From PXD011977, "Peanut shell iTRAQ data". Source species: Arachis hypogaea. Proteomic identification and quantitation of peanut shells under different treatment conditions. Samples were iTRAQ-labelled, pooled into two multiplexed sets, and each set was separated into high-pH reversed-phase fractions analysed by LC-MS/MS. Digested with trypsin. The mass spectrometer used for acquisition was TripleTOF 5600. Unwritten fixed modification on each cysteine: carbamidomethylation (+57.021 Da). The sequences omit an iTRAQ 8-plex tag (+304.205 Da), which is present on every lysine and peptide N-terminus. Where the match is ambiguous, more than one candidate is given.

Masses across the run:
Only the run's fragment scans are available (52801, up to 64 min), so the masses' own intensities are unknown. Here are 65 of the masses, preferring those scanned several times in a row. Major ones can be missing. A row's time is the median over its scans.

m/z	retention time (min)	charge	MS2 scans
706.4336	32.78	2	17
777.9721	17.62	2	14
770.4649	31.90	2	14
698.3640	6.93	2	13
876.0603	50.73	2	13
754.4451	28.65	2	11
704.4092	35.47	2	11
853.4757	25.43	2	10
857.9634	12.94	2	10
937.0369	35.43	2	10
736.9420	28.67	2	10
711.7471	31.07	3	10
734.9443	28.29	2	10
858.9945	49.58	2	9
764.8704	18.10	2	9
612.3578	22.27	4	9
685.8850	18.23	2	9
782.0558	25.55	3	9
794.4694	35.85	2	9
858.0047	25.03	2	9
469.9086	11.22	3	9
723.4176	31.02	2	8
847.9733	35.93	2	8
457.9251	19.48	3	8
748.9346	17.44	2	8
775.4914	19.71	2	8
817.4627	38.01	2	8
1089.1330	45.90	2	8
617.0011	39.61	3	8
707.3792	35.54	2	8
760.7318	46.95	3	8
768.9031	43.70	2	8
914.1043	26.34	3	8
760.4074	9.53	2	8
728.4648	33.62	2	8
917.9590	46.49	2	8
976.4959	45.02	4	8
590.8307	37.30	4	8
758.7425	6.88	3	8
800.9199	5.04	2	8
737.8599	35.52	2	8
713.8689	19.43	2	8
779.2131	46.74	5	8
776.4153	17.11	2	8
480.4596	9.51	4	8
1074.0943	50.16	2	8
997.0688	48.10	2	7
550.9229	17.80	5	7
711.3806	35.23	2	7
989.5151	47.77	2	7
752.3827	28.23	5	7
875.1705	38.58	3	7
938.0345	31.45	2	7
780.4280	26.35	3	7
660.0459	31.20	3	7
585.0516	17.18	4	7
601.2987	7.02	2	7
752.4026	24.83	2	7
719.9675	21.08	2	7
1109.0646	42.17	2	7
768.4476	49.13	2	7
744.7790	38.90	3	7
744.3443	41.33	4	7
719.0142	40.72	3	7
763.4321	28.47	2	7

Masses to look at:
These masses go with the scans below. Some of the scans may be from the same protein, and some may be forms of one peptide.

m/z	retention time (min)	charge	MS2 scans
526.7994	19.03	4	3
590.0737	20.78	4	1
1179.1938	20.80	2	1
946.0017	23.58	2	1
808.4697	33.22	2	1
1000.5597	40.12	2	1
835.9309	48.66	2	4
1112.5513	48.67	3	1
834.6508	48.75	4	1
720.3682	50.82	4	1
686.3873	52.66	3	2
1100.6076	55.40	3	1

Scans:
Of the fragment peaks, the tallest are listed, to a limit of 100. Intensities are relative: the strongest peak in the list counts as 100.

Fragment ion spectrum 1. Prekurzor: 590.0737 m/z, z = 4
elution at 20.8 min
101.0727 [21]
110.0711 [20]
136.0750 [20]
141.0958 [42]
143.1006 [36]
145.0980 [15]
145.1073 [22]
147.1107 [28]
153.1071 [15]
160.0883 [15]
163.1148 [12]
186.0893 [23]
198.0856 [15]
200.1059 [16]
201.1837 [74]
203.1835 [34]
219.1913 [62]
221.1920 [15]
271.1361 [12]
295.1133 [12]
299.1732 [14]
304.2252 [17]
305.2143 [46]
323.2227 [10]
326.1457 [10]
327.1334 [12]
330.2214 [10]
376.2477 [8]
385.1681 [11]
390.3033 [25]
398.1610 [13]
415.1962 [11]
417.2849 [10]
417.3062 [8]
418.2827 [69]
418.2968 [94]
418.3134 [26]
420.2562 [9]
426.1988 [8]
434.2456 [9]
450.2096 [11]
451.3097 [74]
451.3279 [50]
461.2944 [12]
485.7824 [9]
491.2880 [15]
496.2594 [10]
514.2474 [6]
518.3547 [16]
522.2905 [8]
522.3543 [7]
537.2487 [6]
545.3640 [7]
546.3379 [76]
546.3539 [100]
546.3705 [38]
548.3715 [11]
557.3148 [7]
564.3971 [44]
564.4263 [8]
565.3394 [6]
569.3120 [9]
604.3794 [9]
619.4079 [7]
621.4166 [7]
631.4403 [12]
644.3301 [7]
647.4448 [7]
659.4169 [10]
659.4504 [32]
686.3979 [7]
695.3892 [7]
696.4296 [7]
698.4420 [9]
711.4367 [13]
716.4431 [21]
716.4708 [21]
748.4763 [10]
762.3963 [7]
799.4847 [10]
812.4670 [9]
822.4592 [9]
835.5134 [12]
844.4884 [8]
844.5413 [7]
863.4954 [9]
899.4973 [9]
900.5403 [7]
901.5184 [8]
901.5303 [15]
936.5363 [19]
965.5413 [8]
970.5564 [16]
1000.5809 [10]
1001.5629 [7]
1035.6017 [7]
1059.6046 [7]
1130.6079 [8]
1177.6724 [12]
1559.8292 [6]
Peak labels: 451.31 [y_1 +K], 564.40 [y_2 +L], 711.44 [y_3 +M[+15.9949]], 1000.58 [y_6 +TST], 418.30 [b_1 +I], 546.35 [b_2 +Q], 659.45 [b_3 +L], 716.47 [b_4 +G], 901.53 [b_6 +QG], 1059.60 [b_8 +SA], 835.51 [y_5-64], 698.44 [b_4-18], 970.56 [b_7-18], 390.30 [a_1], 518.35 [a_2], 631.44 [a_3], 299.17 [int. QLG], 305.21 [cleaved tag]
Plausible peptides: {"IQLGQGSAAQVTSTM[+15.9949]LK": 0.99}
Protein: Mitochondrial dicarboxylate/tricarboxylate transporter DTC (Ahy_B10g106520, A0A444XBQ4)

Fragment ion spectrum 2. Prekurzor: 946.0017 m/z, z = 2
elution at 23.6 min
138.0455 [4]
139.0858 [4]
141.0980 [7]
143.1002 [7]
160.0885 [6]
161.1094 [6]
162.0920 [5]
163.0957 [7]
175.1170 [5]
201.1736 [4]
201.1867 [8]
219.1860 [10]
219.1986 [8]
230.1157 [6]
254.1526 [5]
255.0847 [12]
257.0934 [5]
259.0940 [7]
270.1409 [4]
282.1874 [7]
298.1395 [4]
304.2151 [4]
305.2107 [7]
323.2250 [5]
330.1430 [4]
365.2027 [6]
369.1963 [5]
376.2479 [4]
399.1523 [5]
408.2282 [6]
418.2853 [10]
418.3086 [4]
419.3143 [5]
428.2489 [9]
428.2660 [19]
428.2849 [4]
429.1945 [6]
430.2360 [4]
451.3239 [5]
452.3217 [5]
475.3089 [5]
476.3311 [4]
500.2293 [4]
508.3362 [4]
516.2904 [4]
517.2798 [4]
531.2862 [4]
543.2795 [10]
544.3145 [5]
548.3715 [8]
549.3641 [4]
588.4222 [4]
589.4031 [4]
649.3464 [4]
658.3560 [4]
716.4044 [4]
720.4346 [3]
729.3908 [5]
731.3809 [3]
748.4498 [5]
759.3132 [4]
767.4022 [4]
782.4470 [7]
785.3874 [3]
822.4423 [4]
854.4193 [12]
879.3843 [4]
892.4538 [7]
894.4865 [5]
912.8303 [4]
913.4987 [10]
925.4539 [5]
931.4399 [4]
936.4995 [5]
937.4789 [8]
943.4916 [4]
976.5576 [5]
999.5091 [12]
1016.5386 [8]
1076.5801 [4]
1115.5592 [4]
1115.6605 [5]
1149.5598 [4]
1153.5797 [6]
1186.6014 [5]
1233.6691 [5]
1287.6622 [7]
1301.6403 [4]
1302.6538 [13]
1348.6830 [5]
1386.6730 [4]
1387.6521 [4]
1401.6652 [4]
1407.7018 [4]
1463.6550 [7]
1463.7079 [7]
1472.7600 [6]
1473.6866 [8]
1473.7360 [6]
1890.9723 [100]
Peak labels: 175.12 [y_1 +R], 428.27 [y_4 +PVG], 543.28 [y_5 +D], 999.51 [y_9], 1386.67 [y_14], 1473.69 [y_15 +S], 892.45 [b_7], 1233.67 [b_10 +VLE], 1348.68 [b_11 +D], 1463.71 [b_12 +D], 937.48 [precursor-17(2+)], 1890.97 [precursor], 305.21 [cleaved tag]
Plausible peptides: {"ISGSAGDVLEDDPVGR": 0.90}
Protein: Exostosin GT47 domain-containing protein (Ahy_B03g063864, A0A444ZY42)

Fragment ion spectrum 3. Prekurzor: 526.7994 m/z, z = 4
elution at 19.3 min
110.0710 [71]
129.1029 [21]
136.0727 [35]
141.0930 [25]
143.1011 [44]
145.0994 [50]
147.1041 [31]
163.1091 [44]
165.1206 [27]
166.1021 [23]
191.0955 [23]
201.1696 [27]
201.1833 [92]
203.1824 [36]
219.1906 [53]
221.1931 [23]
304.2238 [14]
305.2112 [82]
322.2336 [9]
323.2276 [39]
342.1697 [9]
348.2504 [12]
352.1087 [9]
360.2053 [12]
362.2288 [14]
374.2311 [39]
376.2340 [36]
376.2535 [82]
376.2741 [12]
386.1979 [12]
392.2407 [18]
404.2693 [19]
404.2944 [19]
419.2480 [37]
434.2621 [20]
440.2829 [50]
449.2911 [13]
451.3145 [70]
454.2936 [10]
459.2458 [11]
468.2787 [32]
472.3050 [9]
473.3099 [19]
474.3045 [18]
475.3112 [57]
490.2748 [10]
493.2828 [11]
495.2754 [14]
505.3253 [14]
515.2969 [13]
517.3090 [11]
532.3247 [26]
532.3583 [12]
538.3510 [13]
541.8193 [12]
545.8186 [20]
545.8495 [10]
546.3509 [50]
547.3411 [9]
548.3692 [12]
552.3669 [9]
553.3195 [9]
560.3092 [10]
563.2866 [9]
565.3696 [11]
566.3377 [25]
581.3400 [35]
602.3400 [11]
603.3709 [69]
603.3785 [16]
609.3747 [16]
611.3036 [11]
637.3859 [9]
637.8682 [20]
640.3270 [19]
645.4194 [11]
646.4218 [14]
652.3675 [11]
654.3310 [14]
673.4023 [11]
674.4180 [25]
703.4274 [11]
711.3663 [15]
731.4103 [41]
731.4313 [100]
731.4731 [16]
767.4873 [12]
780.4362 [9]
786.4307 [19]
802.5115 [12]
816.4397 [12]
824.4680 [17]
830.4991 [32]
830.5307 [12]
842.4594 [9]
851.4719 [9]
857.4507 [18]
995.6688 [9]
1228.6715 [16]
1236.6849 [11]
Peak labels: 451.31 [y_1 +K], 566.34 [y_2 +D], 419.25 [y_4(2+) +RD], 532.32 [y_6(2+) +LL], 434.26 [b_1 +E], 637.39 [y_8-17(2+)], 640.33 [b_3-18], 703.43 [b_10-18(2+)], 110.07 [Imm-H], 305.21 [cleaved tag]
Plausible peptides: {"EHSGVRALLRDDK": 0.40}
Protein: Cullin-1 (Ahy_A05g022378, A0A445D0L5), if the peptide is right

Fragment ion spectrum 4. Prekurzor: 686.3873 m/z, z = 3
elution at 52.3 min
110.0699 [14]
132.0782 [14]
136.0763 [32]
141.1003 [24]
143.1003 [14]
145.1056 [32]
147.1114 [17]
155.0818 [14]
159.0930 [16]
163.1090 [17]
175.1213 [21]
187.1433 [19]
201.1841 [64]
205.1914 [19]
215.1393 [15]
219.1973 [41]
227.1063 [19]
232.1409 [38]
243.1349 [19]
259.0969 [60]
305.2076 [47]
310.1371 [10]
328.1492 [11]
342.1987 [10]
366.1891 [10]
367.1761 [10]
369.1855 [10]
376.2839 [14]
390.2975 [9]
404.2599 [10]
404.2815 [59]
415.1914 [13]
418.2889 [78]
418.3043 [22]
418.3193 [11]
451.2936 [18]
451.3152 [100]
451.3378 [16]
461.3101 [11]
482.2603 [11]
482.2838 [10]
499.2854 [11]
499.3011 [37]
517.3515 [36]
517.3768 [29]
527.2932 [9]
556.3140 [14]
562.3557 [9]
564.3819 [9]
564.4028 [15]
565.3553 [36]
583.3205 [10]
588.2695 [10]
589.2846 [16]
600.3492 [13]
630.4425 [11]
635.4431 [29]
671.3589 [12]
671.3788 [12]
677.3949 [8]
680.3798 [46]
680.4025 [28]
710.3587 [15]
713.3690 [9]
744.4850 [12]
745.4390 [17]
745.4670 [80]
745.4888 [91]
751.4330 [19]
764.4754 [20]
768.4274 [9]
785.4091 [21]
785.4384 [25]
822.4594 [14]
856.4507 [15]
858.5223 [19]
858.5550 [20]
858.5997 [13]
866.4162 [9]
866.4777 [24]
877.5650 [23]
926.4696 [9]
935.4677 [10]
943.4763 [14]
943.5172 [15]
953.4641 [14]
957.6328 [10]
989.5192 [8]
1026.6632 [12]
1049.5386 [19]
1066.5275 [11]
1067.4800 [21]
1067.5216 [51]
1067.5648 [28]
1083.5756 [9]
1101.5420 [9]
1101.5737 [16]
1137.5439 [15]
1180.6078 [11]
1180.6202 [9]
Peak labels: 451.32 [y_1 +K], 564.40 [y_2 +L], 635.44 [y_3 +A], 764.48 [y_4 +E], 877.57 [y_5 +L], 418.30 [b_1 +L], 565.36 [b_2 +F], 680.40 [b_3 +D], 751.43 [b_4 +A], 1067.52 [b_7 +DSN], 1180.62 [b_8 +I], 935.47 [b_6-18], 1049.54 [b_7-18], 390.30 [a_1]
Plausible peptides: {"LFDADSNILEALK": 0.99}
Protein: glucan endo-1,3-beta-D-glucosidase (Ahy_B06g085489, A0A444YUT7)
Probably co-isolated: VLLDIVSASANATPGLGR/3 at m/z 686.72, with 232.14 [y_2], 499.30 [y_5], 600.35 [y_6], 858.56 [b_5], 957.63 [b_6]

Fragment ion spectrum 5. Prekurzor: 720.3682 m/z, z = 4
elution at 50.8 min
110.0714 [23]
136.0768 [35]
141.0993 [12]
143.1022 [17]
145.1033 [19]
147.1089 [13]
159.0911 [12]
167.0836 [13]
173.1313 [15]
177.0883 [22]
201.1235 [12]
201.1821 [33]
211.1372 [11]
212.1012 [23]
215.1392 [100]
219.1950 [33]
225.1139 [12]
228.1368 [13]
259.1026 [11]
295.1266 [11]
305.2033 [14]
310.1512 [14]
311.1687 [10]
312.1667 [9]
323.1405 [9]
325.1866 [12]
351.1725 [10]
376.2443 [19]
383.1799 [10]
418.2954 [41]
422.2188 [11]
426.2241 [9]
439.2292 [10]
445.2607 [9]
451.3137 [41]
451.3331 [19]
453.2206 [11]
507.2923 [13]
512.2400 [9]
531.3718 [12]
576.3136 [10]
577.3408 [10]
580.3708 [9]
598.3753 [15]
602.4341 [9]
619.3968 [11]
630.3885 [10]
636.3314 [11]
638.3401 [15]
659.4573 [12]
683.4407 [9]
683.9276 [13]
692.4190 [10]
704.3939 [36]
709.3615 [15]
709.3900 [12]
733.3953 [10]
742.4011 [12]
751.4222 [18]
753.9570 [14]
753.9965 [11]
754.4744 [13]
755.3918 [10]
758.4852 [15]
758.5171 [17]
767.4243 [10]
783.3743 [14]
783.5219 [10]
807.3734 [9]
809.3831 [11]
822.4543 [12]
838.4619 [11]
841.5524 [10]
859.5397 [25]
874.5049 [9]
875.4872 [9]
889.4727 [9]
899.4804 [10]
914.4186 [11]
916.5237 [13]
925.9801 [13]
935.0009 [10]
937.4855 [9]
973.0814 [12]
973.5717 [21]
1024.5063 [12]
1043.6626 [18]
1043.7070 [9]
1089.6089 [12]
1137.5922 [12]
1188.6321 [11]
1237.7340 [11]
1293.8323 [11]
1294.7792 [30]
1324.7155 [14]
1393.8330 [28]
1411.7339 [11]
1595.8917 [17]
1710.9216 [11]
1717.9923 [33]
Peak labels: 451.31 [y_1 +K], 598.38 [y_2 +F], 874.50 [y_4 +EF], 973.57 [y_5 +V], 376.24 [b_1 +A], 507.29 [b_2 +M], 937.49 [b_6], 136.08 [Imm-Y]
Plausible peptides: {"AMALN[+0.9840]MGM[+15.9949]LASYDQSVEFFK": 0.30, "AMALNMGM[+15.9949]LASYDQSVEFFK with an M+1 precursor": 0.10}
Protein: Mitochondrial dicarboxylate/tricarboxylate transporter DTC (Ahy_B10g106520, A0A444XBQ4), if the peptide is right

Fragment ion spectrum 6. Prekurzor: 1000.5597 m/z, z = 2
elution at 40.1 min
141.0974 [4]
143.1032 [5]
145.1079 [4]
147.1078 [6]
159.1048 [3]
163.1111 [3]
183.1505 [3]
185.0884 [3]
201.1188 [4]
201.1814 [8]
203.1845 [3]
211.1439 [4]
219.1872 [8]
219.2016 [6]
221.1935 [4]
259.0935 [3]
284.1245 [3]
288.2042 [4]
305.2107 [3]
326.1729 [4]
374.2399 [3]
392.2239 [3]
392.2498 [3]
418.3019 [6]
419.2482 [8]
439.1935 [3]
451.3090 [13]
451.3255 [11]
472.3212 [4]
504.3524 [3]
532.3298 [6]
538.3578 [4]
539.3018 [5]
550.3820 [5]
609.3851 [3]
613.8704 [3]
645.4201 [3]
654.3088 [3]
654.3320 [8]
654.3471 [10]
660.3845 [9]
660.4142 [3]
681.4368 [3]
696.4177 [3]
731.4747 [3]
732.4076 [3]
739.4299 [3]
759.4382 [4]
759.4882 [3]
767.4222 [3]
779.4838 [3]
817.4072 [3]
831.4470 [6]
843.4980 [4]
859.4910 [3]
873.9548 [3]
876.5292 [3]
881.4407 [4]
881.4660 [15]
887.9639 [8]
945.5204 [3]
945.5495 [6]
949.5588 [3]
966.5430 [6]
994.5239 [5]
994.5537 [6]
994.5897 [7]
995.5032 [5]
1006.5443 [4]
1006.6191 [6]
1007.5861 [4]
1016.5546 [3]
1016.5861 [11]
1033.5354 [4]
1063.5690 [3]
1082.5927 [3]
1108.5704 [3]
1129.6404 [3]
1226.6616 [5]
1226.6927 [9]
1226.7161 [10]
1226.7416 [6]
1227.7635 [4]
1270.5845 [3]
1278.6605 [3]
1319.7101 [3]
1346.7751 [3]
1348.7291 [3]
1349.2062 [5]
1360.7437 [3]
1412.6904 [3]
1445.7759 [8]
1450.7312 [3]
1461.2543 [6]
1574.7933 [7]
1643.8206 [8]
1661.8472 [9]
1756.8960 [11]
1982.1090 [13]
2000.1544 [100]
Peak labels: 451.33 [y_1 +K], 550.38 [y_2 +V], 681.44 [y_3 +M], 1346.78 [y_9], 392.25 [b_1 +S], 654.35 [b_3 +FD], 767.42 [b_4 +L], 881.47 [b_5 +N], 994.55 [b_6 +L], 1319.71 [b_9 +PVE], 1450.73 [b_10 +M], 739.43 [a_4], 305.21 [cleaved tag]
Plausible peptides: {"SFDLNLPVEMVK": 0.90}
Protein: Cullin-1 (Ahy_A05g022378, A0A445D0L5)
Probably co-isolated: GFERPSPIQEESIPIALTGSDILAR/3 at m/z 1000.89, with 472.32 [y_4], 1226.72 [y_12], 1445.78 [b_10], 1661.85 [b_12]

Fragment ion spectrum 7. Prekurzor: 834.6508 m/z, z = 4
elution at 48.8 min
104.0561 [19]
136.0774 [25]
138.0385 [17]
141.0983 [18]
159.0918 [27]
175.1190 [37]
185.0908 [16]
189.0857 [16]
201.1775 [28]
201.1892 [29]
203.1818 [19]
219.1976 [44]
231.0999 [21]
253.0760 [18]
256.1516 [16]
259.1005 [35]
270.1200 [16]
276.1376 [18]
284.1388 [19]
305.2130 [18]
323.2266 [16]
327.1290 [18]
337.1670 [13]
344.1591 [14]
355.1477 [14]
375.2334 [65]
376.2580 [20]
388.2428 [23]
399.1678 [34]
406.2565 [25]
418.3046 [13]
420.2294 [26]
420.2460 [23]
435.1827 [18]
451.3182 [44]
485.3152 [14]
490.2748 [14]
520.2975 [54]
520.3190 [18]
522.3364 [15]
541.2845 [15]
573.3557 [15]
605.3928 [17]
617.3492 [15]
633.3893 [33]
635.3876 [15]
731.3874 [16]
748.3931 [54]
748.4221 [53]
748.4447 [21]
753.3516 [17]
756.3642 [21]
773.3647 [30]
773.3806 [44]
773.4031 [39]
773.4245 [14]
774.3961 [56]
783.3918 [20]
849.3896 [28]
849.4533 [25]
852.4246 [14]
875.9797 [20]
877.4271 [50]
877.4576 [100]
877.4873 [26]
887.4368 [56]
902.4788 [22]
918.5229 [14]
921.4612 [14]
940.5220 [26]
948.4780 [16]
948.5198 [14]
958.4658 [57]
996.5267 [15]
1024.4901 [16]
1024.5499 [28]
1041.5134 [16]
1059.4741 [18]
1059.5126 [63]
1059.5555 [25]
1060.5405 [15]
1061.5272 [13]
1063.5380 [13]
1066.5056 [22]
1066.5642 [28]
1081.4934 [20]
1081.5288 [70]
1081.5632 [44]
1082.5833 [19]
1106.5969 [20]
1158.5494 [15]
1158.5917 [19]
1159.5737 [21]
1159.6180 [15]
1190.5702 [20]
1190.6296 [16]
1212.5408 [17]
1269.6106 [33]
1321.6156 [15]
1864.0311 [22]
Peak labels: 175.12 [y_1 +R], 375.23 [y_3 +LS], 773.40 [y_6 +PWD], 887.44 [y_7 +N], 958.47 [y_8 +A], 1059.51 [y_9 +T], 1158.59 [y_10 +V], 406.26 [b_1 +T], 520.30 [b_2 +N], 633.39 [b_3 +L], 748.42 [b_4 +D], 877.46 [b_5 +E], 1081.56 [b_7 +FG], 1269.61 [b_9 +MG], 756.36 [y_6-17], 1041.51 [y_9-18], 731.39 [b_4-17], 1063.54 [b_7-18], 605.39 [a_3], 399.17 [int. PWD], 159.09 [Imm-W], 305.21 [cleaved tag]
Plausible peptides: {"TNLDEFGMGSTTEGSAFQVTANPWDLSR": 0.99}
Protein: Glutamyl-tRNA(Gln) amidotransferase subunit A, chloroplastic/mitochondrial (GATA, A0A445EUX0)

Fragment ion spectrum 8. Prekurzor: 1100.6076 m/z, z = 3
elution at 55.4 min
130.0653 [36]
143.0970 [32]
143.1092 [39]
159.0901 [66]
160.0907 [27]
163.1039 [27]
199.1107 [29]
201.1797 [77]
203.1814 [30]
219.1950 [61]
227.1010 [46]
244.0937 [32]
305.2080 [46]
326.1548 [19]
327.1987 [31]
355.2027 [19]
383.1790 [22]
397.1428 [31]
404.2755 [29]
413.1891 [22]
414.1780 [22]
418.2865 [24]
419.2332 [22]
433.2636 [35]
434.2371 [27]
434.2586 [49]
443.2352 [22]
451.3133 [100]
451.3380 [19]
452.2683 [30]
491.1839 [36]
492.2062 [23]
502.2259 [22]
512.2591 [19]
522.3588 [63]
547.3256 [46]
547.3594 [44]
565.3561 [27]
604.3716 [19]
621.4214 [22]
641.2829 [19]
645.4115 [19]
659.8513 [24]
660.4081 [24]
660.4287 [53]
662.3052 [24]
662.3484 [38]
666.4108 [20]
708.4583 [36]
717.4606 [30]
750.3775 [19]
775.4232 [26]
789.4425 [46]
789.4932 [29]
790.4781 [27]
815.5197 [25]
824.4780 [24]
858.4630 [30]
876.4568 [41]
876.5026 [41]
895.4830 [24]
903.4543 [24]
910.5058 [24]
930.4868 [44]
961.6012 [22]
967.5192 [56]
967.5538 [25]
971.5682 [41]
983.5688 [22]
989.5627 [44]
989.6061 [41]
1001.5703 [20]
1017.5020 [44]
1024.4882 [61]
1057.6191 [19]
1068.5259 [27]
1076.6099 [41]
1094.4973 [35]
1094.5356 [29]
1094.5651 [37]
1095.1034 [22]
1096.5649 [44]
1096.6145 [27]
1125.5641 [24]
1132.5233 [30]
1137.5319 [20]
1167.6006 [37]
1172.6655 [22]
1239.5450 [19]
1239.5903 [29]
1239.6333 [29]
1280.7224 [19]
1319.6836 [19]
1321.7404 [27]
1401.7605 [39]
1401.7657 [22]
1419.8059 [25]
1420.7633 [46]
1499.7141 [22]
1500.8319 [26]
Peak labels: 451.31 [y_1 +K], 522.36 [y_2 +A], 621.42 [y_3 +V], 708.46 [y_4 +S], 910.51 [y_6 +SD], 967.52 [y_7 +G], 1096.56 [y_8 +E], 1167.60 [y_9 +A], 1280.72 [y_10 +L], 434.26 [b_1 +E], 660.43 [b_3 +LL], 876.50 [b_5 +ES], 989.56 [b_6 +I], 1076.61 [b_7 +S], 971.57 [b_6-18], 1172.67 [b_8-18], 1401.76 [b_10-18], 1500.83 [b_11-18], 1094.57 [precursor-18(3+)], 502.23 [int. DSWL], 159.09 [Imm-W]
Plausible peptides: {"ELLESISNQTVDSWLLAEGSDSVAK": 0.99}
Protein: CS domain-containing protein (Ahy_Scaffold1g107405, A0A444WVV2)

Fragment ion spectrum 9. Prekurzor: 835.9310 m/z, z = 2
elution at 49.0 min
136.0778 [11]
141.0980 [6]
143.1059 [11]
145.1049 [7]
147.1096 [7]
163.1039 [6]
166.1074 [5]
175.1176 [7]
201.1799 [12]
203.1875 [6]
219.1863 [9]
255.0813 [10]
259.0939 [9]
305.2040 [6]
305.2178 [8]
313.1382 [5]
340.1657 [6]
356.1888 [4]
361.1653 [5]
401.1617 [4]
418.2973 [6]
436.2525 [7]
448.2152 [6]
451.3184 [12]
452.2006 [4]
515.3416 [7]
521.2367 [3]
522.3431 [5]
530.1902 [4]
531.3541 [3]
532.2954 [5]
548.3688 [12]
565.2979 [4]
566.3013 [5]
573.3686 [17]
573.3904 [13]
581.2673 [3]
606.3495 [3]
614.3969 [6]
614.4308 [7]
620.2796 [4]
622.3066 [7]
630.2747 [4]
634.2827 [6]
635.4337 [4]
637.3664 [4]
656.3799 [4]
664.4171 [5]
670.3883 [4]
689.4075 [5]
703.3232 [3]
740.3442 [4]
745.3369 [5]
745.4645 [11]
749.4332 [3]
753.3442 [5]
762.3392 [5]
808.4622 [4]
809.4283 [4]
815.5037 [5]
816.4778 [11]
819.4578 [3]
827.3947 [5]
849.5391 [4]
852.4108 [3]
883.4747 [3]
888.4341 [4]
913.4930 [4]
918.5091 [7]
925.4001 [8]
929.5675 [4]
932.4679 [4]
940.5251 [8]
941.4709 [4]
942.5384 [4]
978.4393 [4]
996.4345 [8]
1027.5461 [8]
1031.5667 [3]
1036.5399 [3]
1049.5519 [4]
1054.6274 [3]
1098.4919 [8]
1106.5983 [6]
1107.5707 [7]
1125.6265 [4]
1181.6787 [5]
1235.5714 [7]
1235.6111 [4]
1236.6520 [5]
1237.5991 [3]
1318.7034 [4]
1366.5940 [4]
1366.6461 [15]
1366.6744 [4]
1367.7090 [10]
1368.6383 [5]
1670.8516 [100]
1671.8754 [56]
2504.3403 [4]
Peak labels: 175.12 [y_1 +R], 573.37 [y_5], 918.51 [y_8 +VMD], 1049.55 [y_9 +M], 1235.61 [y_11 +EG], 436.25 [b_1 +M], 565.30 [b_2 +E], 622.31 [b_3 +G], 753.34 [b_4 +M], 852.41 [b_5 +V], 1098.49 [b_7 +MD], 670.39 [y_6-18], 1670.85 [precursor]
Plausible peptides: {"MEGMVMDLTLAR": 0.90}
Protein: Cullin-1 (Ahy_A05g022378, A0A445D0L5)

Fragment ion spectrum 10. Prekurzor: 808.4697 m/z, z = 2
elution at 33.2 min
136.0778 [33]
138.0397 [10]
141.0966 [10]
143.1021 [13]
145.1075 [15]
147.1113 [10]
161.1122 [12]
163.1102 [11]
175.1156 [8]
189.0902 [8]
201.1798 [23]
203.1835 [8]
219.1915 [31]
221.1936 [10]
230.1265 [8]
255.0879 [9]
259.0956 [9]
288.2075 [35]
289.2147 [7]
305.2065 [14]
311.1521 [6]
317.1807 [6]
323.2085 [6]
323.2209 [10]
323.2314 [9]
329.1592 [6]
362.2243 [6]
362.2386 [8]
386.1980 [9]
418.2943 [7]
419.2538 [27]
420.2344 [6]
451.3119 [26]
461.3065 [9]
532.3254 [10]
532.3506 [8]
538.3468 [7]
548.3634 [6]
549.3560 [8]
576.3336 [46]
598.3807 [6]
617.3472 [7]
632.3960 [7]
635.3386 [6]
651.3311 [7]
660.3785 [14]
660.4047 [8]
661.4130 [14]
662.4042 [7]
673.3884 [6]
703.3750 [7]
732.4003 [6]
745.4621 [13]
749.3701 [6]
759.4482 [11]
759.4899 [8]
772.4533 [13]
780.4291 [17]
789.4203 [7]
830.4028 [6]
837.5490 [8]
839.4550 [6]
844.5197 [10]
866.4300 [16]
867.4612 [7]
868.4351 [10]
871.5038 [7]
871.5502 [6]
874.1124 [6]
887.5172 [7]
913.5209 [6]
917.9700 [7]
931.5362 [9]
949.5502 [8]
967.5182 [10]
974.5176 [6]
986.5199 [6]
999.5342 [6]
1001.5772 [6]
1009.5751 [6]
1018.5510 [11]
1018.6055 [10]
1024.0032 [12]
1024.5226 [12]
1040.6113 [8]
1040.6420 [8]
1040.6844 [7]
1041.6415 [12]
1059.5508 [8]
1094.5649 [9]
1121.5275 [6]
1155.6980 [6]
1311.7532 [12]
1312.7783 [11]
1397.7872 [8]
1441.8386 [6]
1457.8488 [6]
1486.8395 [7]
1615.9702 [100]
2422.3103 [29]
Peak labels: 451.31 [y_1 +K], 598.38 [y_2 +F], 745.46 [y_3 +F], 844.52 [y_4 +V], 1040.64 [y_6 +PV], 1155.70 [y_7 +D], 362.24 [b_1 +G], 461.31 [b_2 +V], 576.33 [b_3 +D], 673.39 [b_4 +P], 772.45 [b_5 +V], 871.50 [b_6 +V], 1018.61 [b_7 +F], 1615.97 [precursor]
Plausible peptides: {"GVDPVVFFK": 0.90}
Protein: SAM-dependent MTase RsmB/NOP-type domain-containing protein (Ahy_A03g010620, A0A445DMY2)

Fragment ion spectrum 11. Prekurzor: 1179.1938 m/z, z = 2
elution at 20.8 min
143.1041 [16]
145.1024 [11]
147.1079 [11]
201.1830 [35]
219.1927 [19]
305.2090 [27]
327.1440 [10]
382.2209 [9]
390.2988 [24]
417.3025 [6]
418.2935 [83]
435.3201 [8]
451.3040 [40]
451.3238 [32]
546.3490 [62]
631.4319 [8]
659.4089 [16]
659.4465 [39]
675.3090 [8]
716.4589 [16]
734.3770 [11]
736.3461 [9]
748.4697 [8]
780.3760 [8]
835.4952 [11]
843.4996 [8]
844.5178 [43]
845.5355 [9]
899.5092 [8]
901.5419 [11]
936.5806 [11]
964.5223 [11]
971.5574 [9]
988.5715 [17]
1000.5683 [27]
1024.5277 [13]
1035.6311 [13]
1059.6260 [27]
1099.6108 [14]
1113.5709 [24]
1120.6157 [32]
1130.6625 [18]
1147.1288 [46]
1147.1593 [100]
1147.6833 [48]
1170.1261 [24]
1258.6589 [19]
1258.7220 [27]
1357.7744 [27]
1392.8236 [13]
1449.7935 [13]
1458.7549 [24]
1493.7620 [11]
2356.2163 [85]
Same neutral mass as scan 1, in a different charge state and at about the same time. Shared peaks include that scan's b_1, b_2, b_3, b_4, b_6, b_8 and y_6.
Peak labels: 451.32 [y_1 +K], 899.51 [y_5], 1000.57 [y_6 +T], 418.29 [b_1 +I], 546.35 [b_2 +Q], 659.45 [b_3 +L], 716.46 [b_4 +G], 844.52 [b_5 +Q], 901.54 [b_6 +G], 988.57 [b_7 +S], 1059.63 [b_8 +A], 1130.66 [b_9 +A], 1258.72 [b_10 +Q], 1357.77 [b_11 +V], 1035.63 [y_7-64], 971.56 [b_7-17], 390.30 [a_1], 631.43 [a_3]
Plausible peptides: {"IQLGQGSAAQVTSTM[+15.9949]LK": 0.99}
Protein: Mitochondrial dicarboxylate/tricarboxylate transporter DTC (Ahy_B10g106520, A0A444XBQ4)

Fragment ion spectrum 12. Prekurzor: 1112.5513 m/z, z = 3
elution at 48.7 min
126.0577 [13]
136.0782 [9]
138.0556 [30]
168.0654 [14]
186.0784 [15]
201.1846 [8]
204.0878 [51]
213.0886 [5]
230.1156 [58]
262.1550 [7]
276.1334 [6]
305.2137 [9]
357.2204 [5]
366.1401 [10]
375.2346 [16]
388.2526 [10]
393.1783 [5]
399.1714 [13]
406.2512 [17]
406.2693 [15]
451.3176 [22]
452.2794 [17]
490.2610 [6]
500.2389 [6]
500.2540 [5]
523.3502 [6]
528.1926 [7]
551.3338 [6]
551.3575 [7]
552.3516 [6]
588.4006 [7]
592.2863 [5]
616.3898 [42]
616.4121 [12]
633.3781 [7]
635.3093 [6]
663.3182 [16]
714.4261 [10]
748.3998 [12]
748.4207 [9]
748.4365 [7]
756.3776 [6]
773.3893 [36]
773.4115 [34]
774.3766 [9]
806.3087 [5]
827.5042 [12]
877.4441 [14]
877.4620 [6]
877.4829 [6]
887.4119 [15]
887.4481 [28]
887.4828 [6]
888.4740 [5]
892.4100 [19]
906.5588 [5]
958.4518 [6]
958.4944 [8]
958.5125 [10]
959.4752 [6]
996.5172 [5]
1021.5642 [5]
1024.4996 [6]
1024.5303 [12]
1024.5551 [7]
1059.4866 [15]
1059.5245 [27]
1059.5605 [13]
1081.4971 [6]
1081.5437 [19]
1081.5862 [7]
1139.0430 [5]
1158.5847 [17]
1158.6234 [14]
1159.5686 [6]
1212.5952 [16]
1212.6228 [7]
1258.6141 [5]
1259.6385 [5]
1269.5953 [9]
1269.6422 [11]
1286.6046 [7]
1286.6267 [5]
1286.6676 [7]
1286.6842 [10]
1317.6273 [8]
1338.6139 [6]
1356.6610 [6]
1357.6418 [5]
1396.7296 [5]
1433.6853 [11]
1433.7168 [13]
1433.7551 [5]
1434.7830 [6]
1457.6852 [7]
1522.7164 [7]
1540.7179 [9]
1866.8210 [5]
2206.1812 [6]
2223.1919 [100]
Same neutral mass as scan 7, at another charge and at about the same time. Recurring here: scan 7's b_5, b_7, b_9, y_3, y_6, y_7, y_9 and y_10.
Peak labels: 262.16 [y_2 +SR], 375.23 [y_3 +L], 490.26 [y_4 +D], 773.39 [y_6 +PW], 887.45 [y_7 +N], 1059.52 [y_9 +TA], 1158.58 [y_10 +V], 1286.67 [y_11 +Q], 1433.72 [y_12 +F], 633.38 [b_3 +TNL], 748.42 [b_4 +D], 877.46 [b_5 +E], 1024.53 [b_6 +F], 1081.54 [b_7 +G], 1212.60 [b_8 +M], 1269.60 [b_9 +G], 1356.66 [b_10 +S], 1457.69 [b_11 +T], 357.22 [y_3-18], 756.38 [y_6-17], 1269.64 [y_11-17], 635.31 [y_11-17(2+)], 1338.61 [b_10-18], 1540.72 [b_12-18], 305.21 [cleaved tag]
Plausible peptides: {"TNLDEFGMGSTTEGSAFQVTANPWDLSR": 0.99}
Protein: Glutamyl-tRNA(Gln) amidotransferase subunit A, chloroplastic/mitochondrial (GATA, A0A445EUX0)

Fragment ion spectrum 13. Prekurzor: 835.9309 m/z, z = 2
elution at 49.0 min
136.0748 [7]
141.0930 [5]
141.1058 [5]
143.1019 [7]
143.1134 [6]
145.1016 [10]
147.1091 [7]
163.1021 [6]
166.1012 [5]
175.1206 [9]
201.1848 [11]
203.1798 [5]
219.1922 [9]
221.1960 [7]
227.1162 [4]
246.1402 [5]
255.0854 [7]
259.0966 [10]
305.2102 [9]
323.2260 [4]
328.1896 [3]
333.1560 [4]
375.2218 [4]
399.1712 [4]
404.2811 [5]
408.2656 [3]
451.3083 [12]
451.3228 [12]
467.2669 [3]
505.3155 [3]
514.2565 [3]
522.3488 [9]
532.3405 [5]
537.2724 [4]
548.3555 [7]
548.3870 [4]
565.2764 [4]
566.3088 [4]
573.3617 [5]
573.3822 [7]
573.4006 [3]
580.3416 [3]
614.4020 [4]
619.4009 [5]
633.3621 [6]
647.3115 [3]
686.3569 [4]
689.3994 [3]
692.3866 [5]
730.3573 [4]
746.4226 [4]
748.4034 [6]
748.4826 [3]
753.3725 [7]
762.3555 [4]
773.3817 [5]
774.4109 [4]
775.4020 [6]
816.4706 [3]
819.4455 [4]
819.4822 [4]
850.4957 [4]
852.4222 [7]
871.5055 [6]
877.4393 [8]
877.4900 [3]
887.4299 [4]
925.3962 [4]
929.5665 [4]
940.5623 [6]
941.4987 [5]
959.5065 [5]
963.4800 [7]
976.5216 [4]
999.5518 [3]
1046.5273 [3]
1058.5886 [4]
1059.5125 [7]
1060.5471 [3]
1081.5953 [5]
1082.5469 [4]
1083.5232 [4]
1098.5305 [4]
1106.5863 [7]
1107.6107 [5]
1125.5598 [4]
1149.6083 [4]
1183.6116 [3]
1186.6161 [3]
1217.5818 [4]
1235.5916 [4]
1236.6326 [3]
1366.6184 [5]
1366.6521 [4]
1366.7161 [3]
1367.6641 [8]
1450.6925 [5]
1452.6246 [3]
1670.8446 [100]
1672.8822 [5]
The same precursor as scan 9 and at about the same time. The peaks in common include scan 9's b_5, y_1, y_5 and y_11.
Peak labels: 175.12 [y_1 +R], 573.36 [y_5], 819.45 [y_7 +MD], 1106.59 [y_10 +GMV], 1235.59 [y_11 +E], 753.37 [b_4], 852.42 [b_5 +V], 1217.58 [y_11-18], 408.27 [a_1]
Plausible peptides: {"MEGMVMDLTLAR": 0.90}
Protein: Cullin-1 (Ahy_A05g022378, A0A445D0L5)

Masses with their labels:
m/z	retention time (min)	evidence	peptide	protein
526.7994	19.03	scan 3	EHSGVRALLRDDK (only a guess)	Cullin-1 (A0A445D0L5), if the peptide is right
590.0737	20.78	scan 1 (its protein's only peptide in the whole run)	IQLGQGSAAQVTSTM[+15.9949]LK	Mitochondrial dicarboxylate/tricarboxylate transporter DTC (A0A444XBQ4) (rests on one peptide)
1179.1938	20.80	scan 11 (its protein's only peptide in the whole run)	IQLGQGSAAQVTSTM[+15.9949]LK	Mitochondrial dicarboxylate/tricarboxylate transporter DTC (A0A444XBQ4) (rests on one peptide)
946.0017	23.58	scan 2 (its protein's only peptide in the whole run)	ISGSAGDVLEDDPVGR	Exostosin GT47 domain-containing protein (A0A444ZY42) (rests on one peptide)
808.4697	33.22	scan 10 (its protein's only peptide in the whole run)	GVDPVVFFK	SAM-dependent MTase RsmB/NOP-type domain-containing protein (A0A445DMY2) (rests on one peptide)
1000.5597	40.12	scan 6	SFDLNLPVEMVK	Cullin-1 (A0A445D0L5)
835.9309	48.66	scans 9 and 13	MEGMVMDLTLAR	Cullin-1 (A0A445D0L5)
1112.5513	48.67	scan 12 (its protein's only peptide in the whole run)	TNLDEFGMGSTTEGSAFQVTANPWDLSR	GATA (rests on one peptide)
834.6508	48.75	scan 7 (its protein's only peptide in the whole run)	TNLDEFGMGSTTEGSAFQVTANPWDLSR	GATA (rests on one peptide)
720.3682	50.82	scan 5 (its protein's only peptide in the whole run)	AMALN[+0.9840]MGM[+15.9949]LASYDQSVEFFK (only a guess)	Mitochondrial dicarboxylate/tricarboxylate transporter DTC (A0A444XBQ4), if the peptide is right (rests on one peptide)
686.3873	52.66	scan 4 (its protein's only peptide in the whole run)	LFDADSNILEALK	glucan endo-1,3-beta-D-glucosidase (A0A444YUT7) (rests on one peptide)
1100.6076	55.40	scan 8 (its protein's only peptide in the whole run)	ELLESISNQTVDSWLLAEGSDSVAK	CS domain-containing protein (A0A444WVV2) (rests on one peptide)

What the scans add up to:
- Scans 6, 9 and 13: 2 peptides of Cullin-1 (Ahy_A05g022378, A0A445D0L5). These scans cover residues 509-520 and 557-568 of its 776 residues. Scan 3 may belong here too.